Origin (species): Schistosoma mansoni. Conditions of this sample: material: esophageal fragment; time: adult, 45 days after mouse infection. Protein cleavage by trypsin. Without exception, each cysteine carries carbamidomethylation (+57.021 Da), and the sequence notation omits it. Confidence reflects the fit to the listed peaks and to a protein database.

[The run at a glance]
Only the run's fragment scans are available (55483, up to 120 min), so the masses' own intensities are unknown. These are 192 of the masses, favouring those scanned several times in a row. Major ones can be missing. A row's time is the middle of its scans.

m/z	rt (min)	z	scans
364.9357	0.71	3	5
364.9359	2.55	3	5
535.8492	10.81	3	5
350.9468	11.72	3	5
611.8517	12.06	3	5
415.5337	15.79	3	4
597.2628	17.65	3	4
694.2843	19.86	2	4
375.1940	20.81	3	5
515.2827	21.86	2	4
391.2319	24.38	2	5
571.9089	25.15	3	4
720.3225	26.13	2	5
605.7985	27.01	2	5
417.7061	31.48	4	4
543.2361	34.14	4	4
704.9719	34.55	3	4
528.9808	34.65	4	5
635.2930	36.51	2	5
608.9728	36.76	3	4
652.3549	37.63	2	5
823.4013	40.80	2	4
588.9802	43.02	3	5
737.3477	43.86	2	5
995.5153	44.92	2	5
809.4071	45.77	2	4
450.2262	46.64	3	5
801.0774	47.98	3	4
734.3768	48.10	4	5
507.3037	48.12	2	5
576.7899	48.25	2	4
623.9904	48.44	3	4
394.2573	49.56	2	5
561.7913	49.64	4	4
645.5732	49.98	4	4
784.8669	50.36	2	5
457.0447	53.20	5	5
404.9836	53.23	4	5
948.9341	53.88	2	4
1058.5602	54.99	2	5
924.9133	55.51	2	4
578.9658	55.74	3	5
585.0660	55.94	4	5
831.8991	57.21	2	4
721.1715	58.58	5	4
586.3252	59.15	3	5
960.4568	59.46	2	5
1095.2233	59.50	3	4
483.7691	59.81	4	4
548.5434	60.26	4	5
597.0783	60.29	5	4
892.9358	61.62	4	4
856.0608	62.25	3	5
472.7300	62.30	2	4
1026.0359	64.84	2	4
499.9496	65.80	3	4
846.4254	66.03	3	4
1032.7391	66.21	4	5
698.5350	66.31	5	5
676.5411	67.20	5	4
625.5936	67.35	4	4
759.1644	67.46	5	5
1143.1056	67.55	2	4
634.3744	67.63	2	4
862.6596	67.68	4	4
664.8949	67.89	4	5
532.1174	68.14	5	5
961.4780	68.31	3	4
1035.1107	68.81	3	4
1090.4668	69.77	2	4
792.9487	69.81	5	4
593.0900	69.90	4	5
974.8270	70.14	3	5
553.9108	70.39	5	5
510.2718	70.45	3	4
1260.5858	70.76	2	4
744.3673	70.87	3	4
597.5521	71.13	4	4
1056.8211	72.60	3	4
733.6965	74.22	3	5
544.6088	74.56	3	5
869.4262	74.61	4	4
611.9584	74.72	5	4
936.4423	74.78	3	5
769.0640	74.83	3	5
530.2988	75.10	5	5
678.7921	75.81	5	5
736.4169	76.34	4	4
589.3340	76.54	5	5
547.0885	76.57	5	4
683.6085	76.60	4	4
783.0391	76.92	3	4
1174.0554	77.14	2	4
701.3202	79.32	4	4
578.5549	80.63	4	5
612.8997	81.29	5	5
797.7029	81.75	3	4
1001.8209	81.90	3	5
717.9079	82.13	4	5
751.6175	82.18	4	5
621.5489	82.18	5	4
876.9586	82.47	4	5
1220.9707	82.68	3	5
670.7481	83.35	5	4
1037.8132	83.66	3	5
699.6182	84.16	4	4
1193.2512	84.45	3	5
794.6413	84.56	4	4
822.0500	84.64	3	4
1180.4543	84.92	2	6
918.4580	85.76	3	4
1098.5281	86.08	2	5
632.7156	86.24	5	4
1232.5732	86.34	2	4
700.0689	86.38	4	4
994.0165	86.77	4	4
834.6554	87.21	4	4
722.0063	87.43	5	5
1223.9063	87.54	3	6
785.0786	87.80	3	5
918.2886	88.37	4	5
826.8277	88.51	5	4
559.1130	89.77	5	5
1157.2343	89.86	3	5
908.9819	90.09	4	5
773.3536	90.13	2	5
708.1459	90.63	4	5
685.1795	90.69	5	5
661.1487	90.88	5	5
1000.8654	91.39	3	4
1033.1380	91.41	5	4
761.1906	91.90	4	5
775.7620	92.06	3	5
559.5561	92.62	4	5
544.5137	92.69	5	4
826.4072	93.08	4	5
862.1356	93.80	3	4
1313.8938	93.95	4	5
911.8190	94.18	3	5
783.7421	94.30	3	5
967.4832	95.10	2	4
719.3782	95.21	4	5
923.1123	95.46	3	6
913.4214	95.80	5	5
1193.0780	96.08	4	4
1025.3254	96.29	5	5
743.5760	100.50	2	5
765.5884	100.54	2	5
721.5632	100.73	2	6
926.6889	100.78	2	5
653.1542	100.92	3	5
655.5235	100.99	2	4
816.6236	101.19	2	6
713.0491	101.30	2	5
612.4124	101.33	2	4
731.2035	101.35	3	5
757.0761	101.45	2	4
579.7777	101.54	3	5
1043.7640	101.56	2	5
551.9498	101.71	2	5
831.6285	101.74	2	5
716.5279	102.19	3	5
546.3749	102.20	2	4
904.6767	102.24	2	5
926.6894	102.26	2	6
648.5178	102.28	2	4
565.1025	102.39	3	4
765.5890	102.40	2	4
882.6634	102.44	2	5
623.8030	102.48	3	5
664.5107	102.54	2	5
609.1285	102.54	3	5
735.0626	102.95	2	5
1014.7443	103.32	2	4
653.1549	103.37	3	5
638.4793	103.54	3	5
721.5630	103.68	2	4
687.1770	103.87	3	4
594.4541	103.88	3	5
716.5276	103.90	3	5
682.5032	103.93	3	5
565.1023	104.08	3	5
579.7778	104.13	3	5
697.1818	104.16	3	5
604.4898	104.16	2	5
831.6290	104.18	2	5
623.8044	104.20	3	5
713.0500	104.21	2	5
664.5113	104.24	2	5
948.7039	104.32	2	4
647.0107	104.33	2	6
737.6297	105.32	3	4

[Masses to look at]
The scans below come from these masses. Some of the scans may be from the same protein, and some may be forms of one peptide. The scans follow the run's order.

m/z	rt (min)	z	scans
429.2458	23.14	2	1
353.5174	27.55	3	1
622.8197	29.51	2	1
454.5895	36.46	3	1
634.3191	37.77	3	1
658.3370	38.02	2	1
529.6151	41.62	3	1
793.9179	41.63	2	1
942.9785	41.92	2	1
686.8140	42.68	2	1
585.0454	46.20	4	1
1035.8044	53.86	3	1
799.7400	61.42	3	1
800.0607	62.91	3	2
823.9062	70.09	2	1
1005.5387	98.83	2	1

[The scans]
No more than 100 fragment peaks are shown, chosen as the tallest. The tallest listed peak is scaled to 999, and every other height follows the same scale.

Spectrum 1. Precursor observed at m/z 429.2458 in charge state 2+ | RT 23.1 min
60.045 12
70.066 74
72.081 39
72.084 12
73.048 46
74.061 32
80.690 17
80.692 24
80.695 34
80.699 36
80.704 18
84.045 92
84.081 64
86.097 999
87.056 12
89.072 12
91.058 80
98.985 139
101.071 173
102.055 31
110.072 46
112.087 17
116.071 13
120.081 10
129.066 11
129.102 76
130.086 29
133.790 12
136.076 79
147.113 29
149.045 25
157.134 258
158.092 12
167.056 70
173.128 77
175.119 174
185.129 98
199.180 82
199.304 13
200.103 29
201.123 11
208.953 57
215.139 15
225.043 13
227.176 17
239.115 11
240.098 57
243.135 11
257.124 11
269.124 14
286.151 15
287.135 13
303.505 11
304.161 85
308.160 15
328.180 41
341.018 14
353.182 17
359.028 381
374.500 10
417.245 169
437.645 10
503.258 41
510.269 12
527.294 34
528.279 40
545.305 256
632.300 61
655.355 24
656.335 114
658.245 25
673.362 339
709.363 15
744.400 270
Peptide call: LAQQLER
Match confidence: 0.99
Protein: Clathrin heavy chain (A0A3Q0KQD5)
Assignments: 84.05 is immonium E-H2O | 86.10 is immonium L/I | 101.07 is immonium Q | 102.06 is immonium E | 112.09 is immonium R-NH3 | 157.13 is a2 | 158.09 is y1-NH3 | 175.12 is y1 | 185.13 is b2 | 200.10 is int(AQ) | 215.14 is int(LE-CO) | 243.14 is int(LE) | 257.12 is int(QQ) | 286.15 is y2-H2O | 287.14 is y2-NH3 | 304.16 is y2 | 328.18 is y5-H2O^2 | 417.25 is y3 | 527.29 is y4-H2O | 528.28 is y4-NH3 | 545.31 is y4 | 655.36 is y5-H2O | 656.34 is y5-NH3 | 673.36 is y5 | 744.40 is y6

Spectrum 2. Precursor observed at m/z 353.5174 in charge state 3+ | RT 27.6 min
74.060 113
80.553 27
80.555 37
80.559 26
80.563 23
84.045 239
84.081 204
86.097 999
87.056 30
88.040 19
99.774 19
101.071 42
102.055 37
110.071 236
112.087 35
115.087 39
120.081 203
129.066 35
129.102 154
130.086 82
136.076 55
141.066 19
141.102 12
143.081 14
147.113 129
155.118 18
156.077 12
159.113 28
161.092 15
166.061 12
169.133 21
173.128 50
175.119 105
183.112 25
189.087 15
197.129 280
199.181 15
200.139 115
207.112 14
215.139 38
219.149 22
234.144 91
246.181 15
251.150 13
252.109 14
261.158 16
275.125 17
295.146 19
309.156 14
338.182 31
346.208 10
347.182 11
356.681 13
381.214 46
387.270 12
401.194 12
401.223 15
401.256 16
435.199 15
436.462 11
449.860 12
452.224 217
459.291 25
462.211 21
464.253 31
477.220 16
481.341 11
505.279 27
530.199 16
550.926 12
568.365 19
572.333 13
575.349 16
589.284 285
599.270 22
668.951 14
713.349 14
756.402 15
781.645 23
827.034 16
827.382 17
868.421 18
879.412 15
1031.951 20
Peptide call: ELNIHNYR
Match confidence: 0.50
Protein: Smdr2 (A0A3Q0KG70), if the peptide is right
Assignments: 84.05 is immonium E-H2O | 86.10 is immonium L/I | 87.06 is immonium N | 102.06 is a1 | 110.07 is immonium H | 112.09 is immonium R-NH3 | 136.08 is immonium Y | 175.12 is y1 | 215.14 is a2 | 251.15 is int(IH) | 252.11 is int(HN) | 295.15 is y4^2 | 338.18 is y2 | 435.20 is y3-NH3 | 452.22 is y3 | 589.28 is y4

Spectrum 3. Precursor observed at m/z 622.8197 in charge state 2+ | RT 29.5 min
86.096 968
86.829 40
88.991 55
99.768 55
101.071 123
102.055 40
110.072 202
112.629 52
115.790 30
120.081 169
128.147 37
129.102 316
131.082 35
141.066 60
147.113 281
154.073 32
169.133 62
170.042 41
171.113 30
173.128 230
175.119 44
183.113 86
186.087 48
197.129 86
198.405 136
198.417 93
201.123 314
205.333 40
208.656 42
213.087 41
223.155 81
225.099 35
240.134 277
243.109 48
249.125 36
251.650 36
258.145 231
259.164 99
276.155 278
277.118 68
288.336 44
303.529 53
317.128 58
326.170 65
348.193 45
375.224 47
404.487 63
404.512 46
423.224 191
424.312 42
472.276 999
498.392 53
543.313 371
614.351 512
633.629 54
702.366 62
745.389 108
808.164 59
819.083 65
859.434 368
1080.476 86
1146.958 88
Peptide call: LSGQNMAAPVEK
Match confidence: 0.99
Protein: RPB6 homolog (G4V787)
Assignments: 86.10 is immonium L/I | 101.07 is immonium Q | 102.06 is immonium E | 129.10 is y1-H2O | 147.11 is y1 | 169.13 is int(PV-CO) | 173.13 is a2 | 183.11 is b2-H2O | 186.09 is int(GQ) | 197.13 is int(PV) | 201.12 is b2 | 240.13 is b3-H2O | 243.11 is int(QN) | 258.15 is b3 | 276.16 is y2 | 317.13 is int(NMA) | 326.17 is int(PVE) | 375.22 is y3 | 472.28 is y4 | 543.31 is y5 | 614.35 is y6 | 745.39 is y7 | 859.43 is y8

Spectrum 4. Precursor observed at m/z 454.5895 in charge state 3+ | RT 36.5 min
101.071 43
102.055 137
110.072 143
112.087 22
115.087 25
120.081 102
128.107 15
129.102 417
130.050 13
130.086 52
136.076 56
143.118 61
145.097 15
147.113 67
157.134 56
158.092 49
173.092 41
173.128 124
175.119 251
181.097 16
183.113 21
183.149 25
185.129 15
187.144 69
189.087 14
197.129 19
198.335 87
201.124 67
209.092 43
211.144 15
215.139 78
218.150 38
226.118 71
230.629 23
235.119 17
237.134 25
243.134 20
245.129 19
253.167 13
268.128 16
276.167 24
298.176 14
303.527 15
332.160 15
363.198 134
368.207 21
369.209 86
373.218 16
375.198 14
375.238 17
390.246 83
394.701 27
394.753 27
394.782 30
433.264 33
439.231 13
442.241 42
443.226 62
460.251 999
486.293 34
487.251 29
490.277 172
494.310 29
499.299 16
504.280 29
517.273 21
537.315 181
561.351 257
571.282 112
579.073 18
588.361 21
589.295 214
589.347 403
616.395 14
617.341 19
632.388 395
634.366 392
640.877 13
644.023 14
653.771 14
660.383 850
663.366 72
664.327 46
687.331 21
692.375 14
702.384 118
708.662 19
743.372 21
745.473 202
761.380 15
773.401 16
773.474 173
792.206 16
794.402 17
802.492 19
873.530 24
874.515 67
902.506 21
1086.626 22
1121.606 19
Peptide call: RIYGVAIEPSTR
Match confidence: 0.99
Protein: peptidylamidoglycolate lyase (C0L926)
Assignments: 102.06 is immonium E | 112.09 is immonium R-NH3 | 136.08 is immonium Y | 157.13 is int(AI-CO) | 158.09 is y1-NH3 | 175.12 is y1 | 185.13 is int(AI) | 189.09 is int(ST) | 215.14 is int(IE-CO) | 230.63 is y4^2 | 243.13 is int(IE) | 253.17 is b2-NH3 | 276.17 is y2 | 363.20 is y3 | 442.24 is y4-H2O | 443.23 is y4-NH3 | 460.25 is y4 | 490.28 is b4 | 561.35 is a5 | 571.28 is y5-H2O | 589.30 is y5 | 589.35 is b5 | 632.39 is a6 | 660.38 is b6 | 702.38 is y6 | 745.47 is a7 | 773.47 is b7 | 874.52 is a8 | 902.51 is b8

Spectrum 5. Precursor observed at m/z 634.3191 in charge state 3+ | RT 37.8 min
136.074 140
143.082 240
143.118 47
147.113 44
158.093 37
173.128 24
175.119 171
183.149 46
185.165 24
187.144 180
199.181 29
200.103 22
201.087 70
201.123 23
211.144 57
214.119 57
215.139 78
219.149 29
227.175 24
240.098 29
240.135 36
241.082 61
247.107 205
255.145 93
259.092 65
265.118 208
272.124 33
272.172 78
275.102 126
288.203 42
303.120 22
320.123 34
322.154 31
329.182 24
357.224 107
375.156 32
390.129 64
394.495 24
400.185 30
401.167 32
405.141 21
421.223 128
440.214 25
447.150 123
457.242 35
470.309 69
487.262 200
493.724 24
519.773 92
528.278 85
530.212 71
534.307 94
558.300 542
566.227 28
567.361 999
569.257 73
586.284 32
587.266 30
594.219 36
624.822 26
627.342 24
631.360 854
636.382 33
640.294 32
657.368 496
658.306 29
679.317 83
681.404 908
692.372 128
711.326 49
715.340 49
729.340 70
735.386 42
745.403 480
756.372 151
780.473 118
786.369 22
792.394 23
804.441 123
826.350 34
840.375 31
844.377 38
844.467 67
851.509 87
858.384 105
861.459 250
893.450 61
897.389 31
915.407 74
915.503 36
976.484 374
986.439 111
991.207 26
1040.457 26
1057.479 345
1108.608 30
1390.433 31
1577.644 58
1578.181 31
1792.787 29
Peptide call: AAEEEKAEQAVNPLVM(ox)R
Match confidence: 0.99
Protein: Clathrin heavy chain (A0A3Q0KQD5)
Assignments: 143.08 is b2 | 158.09 is y1-NH3 | 175.12 is y1 | 272.12 is b3 | 322.15 is y2 | 329.18 is int(EKA) | 357.22 is y3-CH4SO | 400.19 is int(AEQA) | 401.17 is b4 | 421.22 is y3 | 457.24 is int(KAEQ) | 470.31 is y4-CH4SO | 493.72 is b9^2 | 530.21 is b5 | 534.31 is y4 | 567.36 is y5-CH4SO | 631.36 is y5 | 640.29 is b6-H2O | 658.31 is b6 | 681.40 is y6-CH4SO | 711.33 is b7-H2O | 729.34 is b7 | 745.40 is y6 | 780.47 is y7-CH4SO | 840.38 is b8-H2O | 844.47 is y7 | 851.51 is y8-CH4SO | 858.38 is b8 | 915.50 is y8 | 986.44 is b9 | 1040.46 is b10-NH3 | 1057.48 is b10 | 1108.61 is y10-CH4SO

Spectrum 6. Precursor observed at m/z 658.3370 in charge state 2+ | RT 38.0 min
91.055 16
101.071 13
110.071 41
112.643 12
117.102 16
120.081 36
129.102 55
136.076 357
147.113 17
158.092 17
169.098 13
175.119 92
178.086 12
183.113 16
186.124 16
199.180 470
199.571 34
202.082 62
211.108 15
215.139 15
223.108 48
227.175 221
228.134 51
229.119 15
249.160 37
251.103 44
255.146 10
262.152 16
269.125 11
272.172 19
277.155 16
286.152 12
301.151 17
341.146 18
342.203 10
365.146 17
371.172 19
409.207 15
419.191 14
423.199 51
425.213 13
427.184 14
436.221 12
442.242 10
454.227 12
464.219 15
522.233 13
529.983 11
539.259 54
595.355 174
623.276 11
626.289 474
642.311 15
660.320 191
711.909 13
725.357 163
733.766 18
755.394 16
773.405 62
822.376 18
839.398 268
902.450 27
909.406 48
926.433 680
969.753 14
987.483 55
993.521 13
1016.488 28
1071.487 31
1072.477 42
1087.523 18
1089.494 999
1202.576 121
Peptide call: ILYSNVSNYSR
Match confidence: 0.99
Protein: Clathrin heavy chain (A0A3Q0KQD5)
Assignments: 136.08 is immonium Y | 158.09 is y1-NH3 | 175.12 is y1 | 199.18 is a2 | 202.08 is int(SN) | 223.11 is int(YS-CO) | 227.18 is b2 | 249.16 is int(LY-CO) | 251.10 is int(YS) | 262.15 is y2 | 277.16 is int(LY) | 301.15 is int(SNV) | 365.15 is int(YSN) | 425.21 is y3 | 522.23 is y4-NH3 | 539.26 is y4 | 626.29 is y5 | 725.36 is y6 | 822.38 is y7-NH3 | 839.40 is y7 | 909.41 is y8-NH3 | 926.43 is y8 | 1071.49 is y9-H2O | 1072.48 is y9-NH3 | 1089.49 is y9 | 1202.58 is y10

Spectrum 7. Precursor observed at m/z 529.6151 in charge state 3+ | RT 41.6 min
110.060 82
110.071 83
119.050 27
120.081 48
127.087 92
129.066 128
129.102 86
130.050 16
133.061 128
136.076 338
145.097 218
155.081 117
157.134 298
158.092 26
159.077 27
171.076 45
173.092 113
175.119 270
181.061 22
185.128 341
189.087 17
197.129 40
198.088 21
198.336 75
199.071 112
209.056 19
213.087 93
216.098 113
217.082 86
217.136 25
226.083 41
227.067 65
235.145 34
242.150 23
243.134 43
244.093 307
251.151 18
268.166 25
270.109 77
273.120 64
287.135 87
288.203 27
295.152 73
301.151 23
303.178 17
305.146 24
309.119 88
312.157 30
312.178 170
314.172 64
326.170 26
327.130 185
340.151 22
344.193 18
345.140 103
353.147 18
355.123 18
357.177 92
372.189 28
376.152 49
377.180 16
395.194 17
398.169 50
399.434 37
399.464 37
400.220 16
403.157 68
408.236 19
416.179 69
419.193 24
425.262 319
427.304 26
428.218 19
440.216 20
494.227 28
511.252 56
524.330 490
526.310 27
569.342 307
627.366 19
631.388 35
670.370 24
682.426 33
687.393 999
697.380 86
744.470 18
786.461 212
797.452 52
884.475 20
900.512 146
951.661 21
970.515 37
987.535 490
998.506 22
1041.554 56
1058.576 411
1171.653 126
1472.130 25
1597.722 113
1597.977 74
Peptide call: ATDQLASNVYVLHR
Match confidence: 0.99
Protein: peptidylamidoglycolate lyase (C0L926)
Assignments: 110.07 is immonium H | 136.08 is immonium Y | 145.10 is a2 | 155.08 is b2-H2O | 157.13 is int(LA-CO) | 158.09 is y1-NH3 | 159.08 is int(AS) | 173.09 is b2 | 175.12 is y1 | 185.13 is int(LA) | 189.09 is int(TD-CO) | 199.07 is int(TD-H2O) | 216.10 is int(DQ-CO) | 217.08 is int(TD) | 242.15 is int(QL) | 244.09 is int(DQ) | 251.15 is int(LH) | 270.11 is b3-H2O | 273.12 is int(ASN) | 295.15 is y2-NH3 | 301.15 is int(SNV) | 312.18 is y2 | 327.13 is int(TDQ-H2O) | 345.14 is int(TDQ) | 357.18 is int(DQL) | 372.19 is int(ASNV) | 377.18 is int(NVY) | 398.17 is b4-H2O | 400.22 is int(QLAS) | 408.24 is y3-NH3 | 416.18 is b4 | 425.26 is y3 | 511.25 is b5-H2O | 524.33 is y4 | 670.37 is y5-NH3 | 687.39 is y5 | 786.46 is y6 | 900.51 is y7 | 970.52 is y8-NH3 | 987.54 is y8 | 1041.55 is y9-NH3 | 1058.58 is y9 | 1171.65 is y10

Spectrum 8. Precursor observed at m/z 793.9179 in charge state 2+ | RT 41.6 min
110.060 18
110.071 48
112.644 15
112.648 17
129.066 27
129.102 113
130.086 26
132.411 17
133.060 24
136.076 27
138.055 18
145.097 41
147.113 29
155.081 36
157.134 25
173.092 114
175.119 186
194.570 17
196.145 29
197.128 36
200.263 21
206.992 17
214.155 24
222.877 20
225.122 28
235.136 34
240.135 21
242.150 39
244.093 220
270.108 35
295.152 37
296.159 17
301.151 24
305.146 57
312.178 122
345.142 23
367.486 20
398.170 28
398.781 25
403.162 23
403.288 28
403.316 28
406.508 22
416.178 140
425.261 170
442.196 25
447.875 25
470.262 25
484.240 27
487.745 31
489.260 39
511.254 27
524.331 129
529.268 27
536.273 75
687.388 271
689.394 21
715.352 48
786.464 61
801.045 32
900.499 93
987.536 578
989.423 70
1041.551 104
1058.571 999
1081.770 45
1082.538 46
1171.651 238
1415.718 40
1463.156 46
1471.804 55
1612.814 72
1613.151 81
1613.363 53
The same neutral mass as scan 7, at another charge and at about the same time. Shared peaks include scan 7's y3, y4, y5, y6, y7, y8, y9 and y10.
Peptide call: ATDQLASNVYVLHR
Match confidence: 0.99
Protein: peptidylamidoglycolate lyase (C0L926)
Assignments: 110.07 is immonium H | 136.08 is immonium Y | 145.10 is a2 | 155.08 is b2-H2O | 173.09 is b2 | 175.12 is y1 | 214.16 is int(QL-CO) | 242.15 is int(QL) | 244.09 is int(DQ) | 270.11 is b3-H2O | 295.15 is y2-NH3 | 301.15 is int(SNV) | 312.18 is y2 | 345.14 is int(TDQ) | 398.17 is b4-H2O | 416.18 is b4 | 425.26 is y3 | 511.25 is b5-H2O | 524.33 is y4 | 529.27 is b5 | 687.39 is y5 | 786.46 is y6 | 900.50 is y7 | 987.54 is y8 | 1041.55 is y9-NH3 | 1058.57 is y9 | 1171.65 is y10

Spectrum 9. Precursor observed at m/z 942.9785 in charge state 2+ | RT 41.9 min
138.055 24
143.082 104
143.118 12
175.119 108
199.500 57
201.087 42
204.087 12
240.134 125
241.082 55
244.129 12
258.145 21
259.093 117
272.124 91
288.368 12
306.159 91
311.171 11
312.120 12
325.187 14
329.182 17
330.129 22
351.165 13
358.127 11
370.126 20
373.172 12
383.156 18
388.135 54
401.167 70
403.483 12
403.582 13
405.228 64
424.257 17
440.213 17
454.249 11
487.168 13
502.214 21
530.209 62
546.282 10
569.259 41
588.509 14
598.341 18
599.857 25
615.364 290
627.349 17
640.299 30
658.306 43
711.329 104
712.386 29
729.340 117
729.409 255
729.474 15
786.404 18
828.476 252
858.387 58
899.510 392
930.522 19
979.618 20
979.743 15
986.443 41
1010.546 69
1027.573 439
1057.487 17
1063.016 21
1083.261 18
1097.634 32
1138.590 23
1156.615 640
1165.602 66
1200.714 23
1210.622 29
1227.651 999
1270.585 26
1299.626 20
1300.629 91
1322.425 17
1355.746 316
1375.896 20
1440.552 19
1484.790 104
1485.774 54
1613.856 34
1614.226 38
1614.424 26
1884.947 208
Relative to scan 5, this peptide measures about 15.99 Da lighter. Shared peaks include that scan's b4, b5, b6, b7, b8, b9, b10 and y1. Shifted by that mass: scan 5's y2 to 306.16, y3 to 405.23, y5 to 615.36, y6 to 729.41, y7 to 828.48.
Peptide call: AAEEEKAEQAVNPLVMR
Match confidence: 0.99
Protein: Clathrin heavy chain (A0A3Q0KQD5)
Assignments: 143.08 is b2 | 175.12 is y1 | 201.09 is int(AE) | 240.13 is int(EK-H2O) | 241.08 is int(EE-H2O) | 244.13 is a3 | 258.15 is int(EK) | 259.09 is int(EE) | 272.12 is b3 | 306.16 is y2 | 311.17 is int(VNP) | 312.12 is int(AEE-H2O) | 325.19 is int(NPL) | 329.18 is int(EKA) | 330.13 is int(AEE) | 370.13 is int(EEE-H2O) | 373.17 is a4 | 383.16 is b4-H2O | 388.14 is int(EEE) | 401.17 is b4 | 405.23 is y3 | 424.26 is int(VNPL) | 502.21 is a5 | 530.21 is b5 | 598.34 is y5-NH3 | 615.36 is y5 | 640.30 is b6-H2O | 658.31 is b6 | 711.33 is b7-H2O | 712.39 is y6-NH3 | 729.34 is b7 | 729.41 is y6 | 828.48 is y7 | 858.39 is b8 | 899.51 is y8 | 986.44 is b9 | 1010.55 is y9-NH3 | 1027.57 is y9 | 1057.49 is b10 | 1156.62 is y10 | 1210.62 is y11-NH3 | 1227.65 is y11 | 1270.59 is b12 | 1355.75 is y12 | 1484.79 is y13 | 1884.95 is precursor

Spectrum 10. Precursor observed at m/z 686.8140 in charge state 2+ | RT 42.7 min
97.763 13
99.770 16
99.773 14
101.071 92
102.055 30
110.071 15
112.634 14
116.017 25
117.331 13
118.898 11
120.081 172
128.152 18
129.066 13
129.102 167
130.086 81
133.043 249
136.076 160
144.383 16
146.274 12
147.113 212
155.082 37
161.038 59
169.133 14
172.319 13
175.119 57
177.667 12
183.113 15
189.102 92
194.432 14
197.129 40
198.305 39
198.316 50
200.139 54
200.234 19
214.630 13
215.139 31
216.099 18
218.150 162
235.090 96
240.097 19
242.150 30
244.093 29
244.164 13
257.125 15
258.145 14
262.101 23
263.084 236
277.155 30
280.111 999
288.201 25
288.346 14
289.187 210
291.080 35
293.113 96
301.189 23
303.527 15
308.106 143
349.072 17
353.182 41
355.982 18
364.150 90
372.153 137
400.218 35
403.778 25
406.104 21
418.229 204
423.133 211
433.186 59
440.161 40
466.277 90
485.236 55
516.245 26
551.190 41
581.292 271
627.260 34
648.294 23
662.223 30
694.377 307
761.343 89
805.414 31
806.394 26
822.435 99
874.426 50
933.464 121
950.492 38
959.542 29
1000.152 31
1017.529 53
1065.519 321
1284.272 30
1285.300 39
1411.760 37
Peptide call: CFDQQLYEAAK
Match confidence: 0.99
Protein: Clathrin heavy chain (A0A3Q0KQD5)
Assignments: 101.07 is immonium Q | 102.06 is immonium E | 120.08 is immonium F | 129.10 is y1-H2O | 130.09 is y1-NH3 | 133.04 is a1 | 136.08 is immonium Y | 147.11 is y1 | 200.14 is y2-H2O | 216.10 is int(DQ-CO) | 218.15 is y2 | 242.15 is int(QL) | 244.09 is int(DQ) | 257.13 is int(QQ) | 277.16 is int(LY) | 280.11 is a2 | 289.19 is y3 | 293.11 is int(YE) | 308.11 is b2 | 364.15 is int(YEA) | 372.15 is int(DQQ) | 400.22 is y4-H2O | 418.23 is y4 | 423.13 is b3 | 485.24 is int(DQQL) | 551.19 is b4 | 581.29 is y5 | 662.22 is b5-NH3 | 694.38 is y6 | 805.41 is y7-NH3 | 822.44 is y7 | 933.46 is y8-NH3 | 950.49 is y8 | 1065.52 is y9

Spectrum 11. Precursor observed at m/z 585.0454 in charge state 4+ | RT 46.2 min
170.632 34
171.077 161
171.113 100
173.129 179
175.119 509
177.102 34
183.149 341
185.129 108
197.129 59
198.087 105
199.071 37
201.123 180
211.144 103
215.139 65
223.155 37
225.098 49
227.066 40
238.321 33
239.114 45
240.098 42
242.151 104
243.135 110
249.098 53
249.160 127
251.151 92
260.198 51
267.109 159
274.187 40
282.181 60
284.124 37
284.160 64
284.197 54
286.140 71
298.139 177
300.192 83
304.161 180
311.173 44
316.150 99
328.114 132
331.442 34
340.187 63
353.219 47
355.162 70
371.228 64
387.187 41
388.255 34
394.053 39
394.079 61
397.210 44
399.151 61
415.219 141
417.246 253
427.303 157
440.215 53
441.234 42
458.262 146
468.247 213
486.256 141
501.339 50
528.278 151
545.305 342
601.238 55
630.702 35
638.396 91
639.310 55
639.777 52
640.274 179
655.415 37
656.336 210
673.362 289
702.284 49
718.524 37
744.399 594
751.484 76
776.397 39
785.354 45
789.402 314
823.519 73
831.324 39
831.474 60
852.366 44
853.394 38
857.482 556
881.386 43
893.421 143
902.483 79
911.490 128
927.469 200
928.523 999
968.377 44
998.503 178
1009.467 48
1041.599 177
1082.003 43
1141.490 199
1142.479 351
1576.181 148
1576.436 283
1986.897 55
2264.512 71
Against scan 1, this peptide measures about 1479.68 Da heavier. Shared peaks include that scan's y1, y2, y3, y4, y5 and y6.
Peptide call: QSIETHSNFDHIALAQQLER
Match confidence: 0.90
Protein: Clathrin heavy chain (A0A3Q0KQD5)
Assignments: 173.13 is int(SI-CO) | 175.12 is y1 | 185.13 is int(IA) | 198.09 is b2-H2O | 199.07 is b2-NH3 | 201.12 is int(SI) | 215.14 is int(IE-CO) | 223.16 is int(HI-CO) | 225.10 is int(HS) | 239.11 is int(TH) | 242.15 is int(QL) | 243.14 is int(IE) | 251.15 is int(HI) | 304.16 is y2 | 311.17 is b3-H2O | 417.25 is y3 | 440.22 is b4-H2O | 528.28 is y4-NH3 | 545.31 is y4 | 639.78 is b11-H2O^2 | 640.27 is b11-NH3^2 | 656.34 is y5-NH3 | 673.36 is y5 | 744.40 is y6 | 857.48 is y7 | 911.49 is y8-NH3 | 928.52 is y8 | 1041.60 is y9 | 1141.49 is b10-H2O | 1142.48 is b10-NH3

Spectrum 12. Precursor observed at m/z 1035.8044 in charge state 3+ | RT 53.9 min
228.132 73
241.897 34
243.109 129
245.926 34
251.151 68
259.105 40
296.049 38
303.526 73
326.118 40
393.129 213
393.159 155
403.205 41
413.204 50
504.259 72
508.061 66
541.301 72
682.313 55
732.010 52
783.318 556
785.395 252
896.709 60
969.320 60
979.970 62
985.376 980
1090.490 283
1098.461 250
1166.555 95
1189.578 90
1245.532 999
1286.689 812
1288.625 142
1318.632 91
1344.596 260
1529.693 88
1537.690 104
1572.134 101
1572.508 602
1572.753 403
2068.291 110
Peptide call: NQFCKPTDVVVSSNGQVFISDGYCNNR
Match confidence: 0.90
Protein: peptidylamidoglycolate lyase (C0L926)
Assignments: 228.13 is int(QV) | 243.11 is b2 | 259.11 is int(SNG) | 403.21 is y3 | 413.20 is int(PTDV) | 783.32 is y6 | 985.38 is y8 | 1090.49 is b9 | 1098.46 is y9 | 1189.58 is b10 | 1245.53 is y10 | 1288.63 is b11 | 1344.60 is y11 | 1529.69 is y13

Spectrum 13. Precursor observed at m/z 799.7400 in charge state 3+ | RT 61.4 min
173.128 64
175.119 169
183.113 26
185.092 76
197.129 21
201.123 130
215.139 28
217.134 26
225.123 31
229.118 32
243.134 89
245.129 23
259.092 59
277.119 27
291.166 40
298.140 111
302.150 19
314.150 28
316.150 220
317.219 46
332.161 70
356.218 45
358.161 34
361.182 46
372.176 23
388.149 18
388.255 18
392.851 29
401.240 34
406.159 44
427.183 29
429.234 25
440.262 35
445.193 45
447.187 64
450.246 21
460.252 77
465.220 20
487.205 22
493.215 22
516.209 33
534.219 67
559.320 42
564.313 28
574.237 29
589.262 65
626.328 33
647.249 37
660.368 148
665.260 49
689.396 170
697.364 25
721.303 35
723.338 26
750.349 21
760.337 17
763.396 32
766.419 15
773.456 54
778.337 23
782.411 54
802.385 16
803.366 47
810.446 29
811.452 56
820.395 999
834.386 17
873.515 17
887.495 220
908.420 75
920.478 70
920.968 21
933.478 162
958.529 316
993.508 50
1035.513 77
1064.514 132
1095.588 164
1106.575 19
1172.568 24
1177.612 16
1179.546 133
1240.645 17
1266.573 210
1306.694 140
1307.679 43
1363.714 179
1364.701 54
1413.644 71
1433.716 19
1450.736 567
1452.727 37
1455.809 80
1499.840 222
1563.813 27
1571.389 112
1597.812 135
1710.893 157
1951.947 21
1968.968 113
Peptide call: LSDLEEFISGPNHANITVVADR
Match confidence: 0.99
Protein: Clathrin heavy chain (A0A3Q0KQD5)
Assignments: 173.13 is a2 | 175.12 is y1 | 183.11 is b2-H2O | 197.13 is int(IT-H2O) | 201.12 is b2 | 215.14 is int(IT) | 225.12 is int(LE-H2O) | 229.12 is int(DL) | 243.13 is int(LE) | 259.09 is int(EE) | 277.12 is int(EF) | 298.14 is b3-H2O | 316.15 is b3 | 358.16 is int(DLE) | 361.18 is y3 | 372.18 is int(LEE) | 388.15 is int(EEF-H2O) | 401.24 is a4 | 406.16 is int(EEF) | 429.23 is b4 | 445.19 is int(SDLE) | 460.25 is y4 | 487.21 is int(DLEE) | 559.32 is y5 | 660.37 is y6 | 773.46 is y7 | 782.41 is y15^2 | 834.39 is b7 | 887.50 is y8 | 920.48 is y17^2 | 958.53 is y9 | 1095.59 is y10 | 1306.69 is y12 | 1363.71 is y13 | 1433.72 is y14-NH3 | 1450.74 is y14 | 1563.81 is y15 | 1710.89 is y16 | 1951.95 is y18-NH3 | 1968.97 is y18

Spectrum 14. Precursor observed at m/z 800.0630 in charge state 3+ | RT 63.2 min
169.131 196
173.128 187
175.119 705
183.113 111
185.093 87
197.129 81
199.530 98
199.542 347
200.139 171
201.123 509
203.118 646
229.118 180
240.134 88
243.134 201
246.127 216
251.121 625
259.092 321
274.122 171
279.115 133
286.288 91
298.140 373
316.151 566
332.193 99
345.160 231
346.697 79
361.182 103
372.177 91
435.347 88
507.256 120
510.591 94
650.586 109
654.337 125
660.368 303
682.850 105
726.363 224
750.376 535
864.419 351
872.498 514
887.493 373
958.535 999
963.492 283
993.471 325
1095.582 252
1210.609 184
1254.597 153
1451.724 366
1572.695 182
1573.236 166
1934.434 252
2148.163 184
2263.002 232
Compared with scan 13, the neutral mass is about 0.97 Da heavier. The peaks in common include that scan's b2, b3, y1, y3, y6, y8, y9 and y10. Shifted by that mass: that scan's y14 to 1451.72.
Peptide call: LSDLEEFISGPN(deam)HANITVVADR
Match confidence: 0.90
Protein: Clathrin heavy chain (A0A3Q0KQD5)
Assignments: 173.13 is a2 | 175.12 is y1 | 183.11 is b2-H2O | 201.12 is b2 | 229.12 is int(DL) | 243.13 is int(LE) | 259.09 is int(EE) | 298.14 is b3-H2O | 316.15 is b3 | 361.18 is y3 | 372.18 is int(LEE) | 654.34 is y12^2 | 660.37 is y6 | 682.85 is y13^2 | 726.36 is y14^2 | 887.49 is y8 | 958.54 is y9 | 1095.58 is y10 | 1210.61 is y11 | 1451.72 is y14

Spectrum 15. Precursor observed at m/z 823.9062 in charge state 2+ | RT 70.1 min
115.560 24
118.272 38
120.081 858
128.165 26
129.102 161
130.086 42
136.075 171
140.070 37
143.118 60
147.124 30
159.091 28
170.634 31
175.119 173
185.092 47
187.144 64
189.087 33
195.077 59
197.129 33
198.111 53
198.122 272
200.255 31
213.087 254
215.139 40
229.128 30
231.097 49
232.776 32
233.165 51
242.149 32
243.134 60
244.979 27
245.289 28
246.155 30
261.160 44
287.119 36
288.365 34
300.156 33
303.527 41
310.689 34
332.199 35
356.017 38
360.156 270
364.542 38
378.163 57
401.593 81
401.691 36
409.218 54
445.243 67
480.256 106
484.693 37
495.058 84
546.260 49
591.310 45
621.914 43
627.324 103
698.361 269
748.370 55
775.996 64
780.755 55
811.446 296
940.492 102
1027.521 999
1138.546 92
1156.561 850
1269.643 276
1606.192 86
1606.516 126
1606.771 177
Peptide call: ETFIESELAFAYAR
Match confidence: 0.99
Protein: Clathrin heavy chain (A0A3Q0KQD5)
Assignments: 120.08 is immonium F | 136.08 is immonium Y | 175.12 is y1 | 213.09 is b2-H2O | 215.14 is int(IE-CO) | 229.13 is y2-NH3 | 231.10 is b2 | 233.17 is int(FI-CO) | 243.13 is int(IE) | 246.16 is y2 | 261.16 is int(FI) | 332.20 is int(LAF) | 360.16 is b3-H2O | 378.16 is b3 | 409.22 is y3 | 480.26 is y4 | 627.32 is y5 | 698.36 is y6 | 811.45 is y7 | 940.49 is y8 | 1027.52 is y9 | 1138.55 is y10-H2O | 1156.56 is y10 | 1269.64 is y11

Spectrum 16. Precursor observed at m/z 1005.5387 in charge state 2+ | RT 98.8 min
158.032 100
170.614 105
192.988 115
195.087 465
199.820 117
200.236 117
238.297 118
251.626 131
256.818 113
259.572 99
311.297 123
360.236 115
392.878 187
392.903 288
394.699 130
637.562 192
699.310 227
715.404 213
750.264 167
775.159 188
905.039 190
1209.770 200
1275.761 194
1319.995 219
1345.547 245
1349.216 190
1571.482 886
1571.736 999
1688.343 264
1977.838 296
Peptide call: GHFDELIQLLEAGLGLER
Match confidence: 0.60
Protein: Clathrin heavy chain (A0A3Q0KQD5), if the peptide is right
Assignments: 195.09 is b2 | 699.31 is b6 | 715.40 is y7

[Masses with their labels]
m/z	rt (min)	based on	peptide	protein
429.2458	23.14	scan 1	LAQQLER	Clathrin heavy chain (A0A3Q0KQD5)
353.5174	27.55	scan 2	ELNIHNYR (uncertain)	Smdr2 (A0A3Q0KG70), if the peptide is right
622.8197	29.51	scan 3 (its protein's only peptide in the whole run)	LSGQNMAAPVEK	RPB6 homolog (G4V787) (rests on one peptide)
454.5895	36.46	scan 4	RIYGVAIEPSTR	peptidylamidoglycolate lyase (C0L926)
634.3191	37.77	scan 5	AAEEEKAEQAVNPLVM(ox)R	Clathrin heavy chain (A0A3Q0KQD5)
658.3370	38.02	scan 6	ILYSNVSNYSR	Clathrin heavy chain (A0A3Q0KQD5)
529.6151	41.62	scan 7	ATDQLASNVYVLHR	peptidylamidoglycolate lyase (C0L926)
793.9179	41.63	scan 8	ATDQLASNVYVLHR	peptidylamidoglycolate lyase (C0L926)
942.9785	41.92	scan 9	AAEEEKAEQAVNPLVMR	Clathrin heavy chain (A0A3Q0KQD5)
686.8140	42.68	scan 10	CFDQQLYEAAK	Clathrin heavy chain (A0A3Q0KQD5)
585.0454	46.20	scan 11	QSIETHSNFDHIALAQQLER	Clathrin heavy chain (A0A3Q0KQD5)
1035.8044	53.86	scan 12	NQFCKPTDVVVSSNGQVFISDGYCNNR	peptidylamidoglycolate lyase (C0L926)
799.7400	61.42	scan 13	LSDLEEFISGPNHANITVVADR	Clathrin heavy chain (A0A3Q0KQD5)
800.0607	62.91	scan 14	LSDLEEFISGPN(deam)HANITVVADR	Clathrin heavy chain (A0A3Q0KQD5)
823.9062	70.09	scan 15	ETFIESELAFAYAR	Clathrin heavy chain (A0A3Q0KQD5)
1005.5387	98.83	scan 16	GHFDELIQLLEAGLGLER (uncertain)	Clathrin heavy chain (A0A3Q0KQD5), if the peptide is right

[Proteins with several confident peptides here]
- Scans 1, 5, 6, 9, 10, 11, 13, 14 and 15: 7 peptides of Clathrin heavy chain (A0A3Q0KQD5). These scans cover residues 1167-1180, 1184-1227, 1485-1504 and 1624-1640 of its 1685 residues. Scan 16 may belong here too.
- Scans 4, 7, 8 and 12: 3 peptides of peptidylamidoglycolate lyase (C0L926). These scans cover residues 70-83, 179-205 and 288-299 of its 412 residues.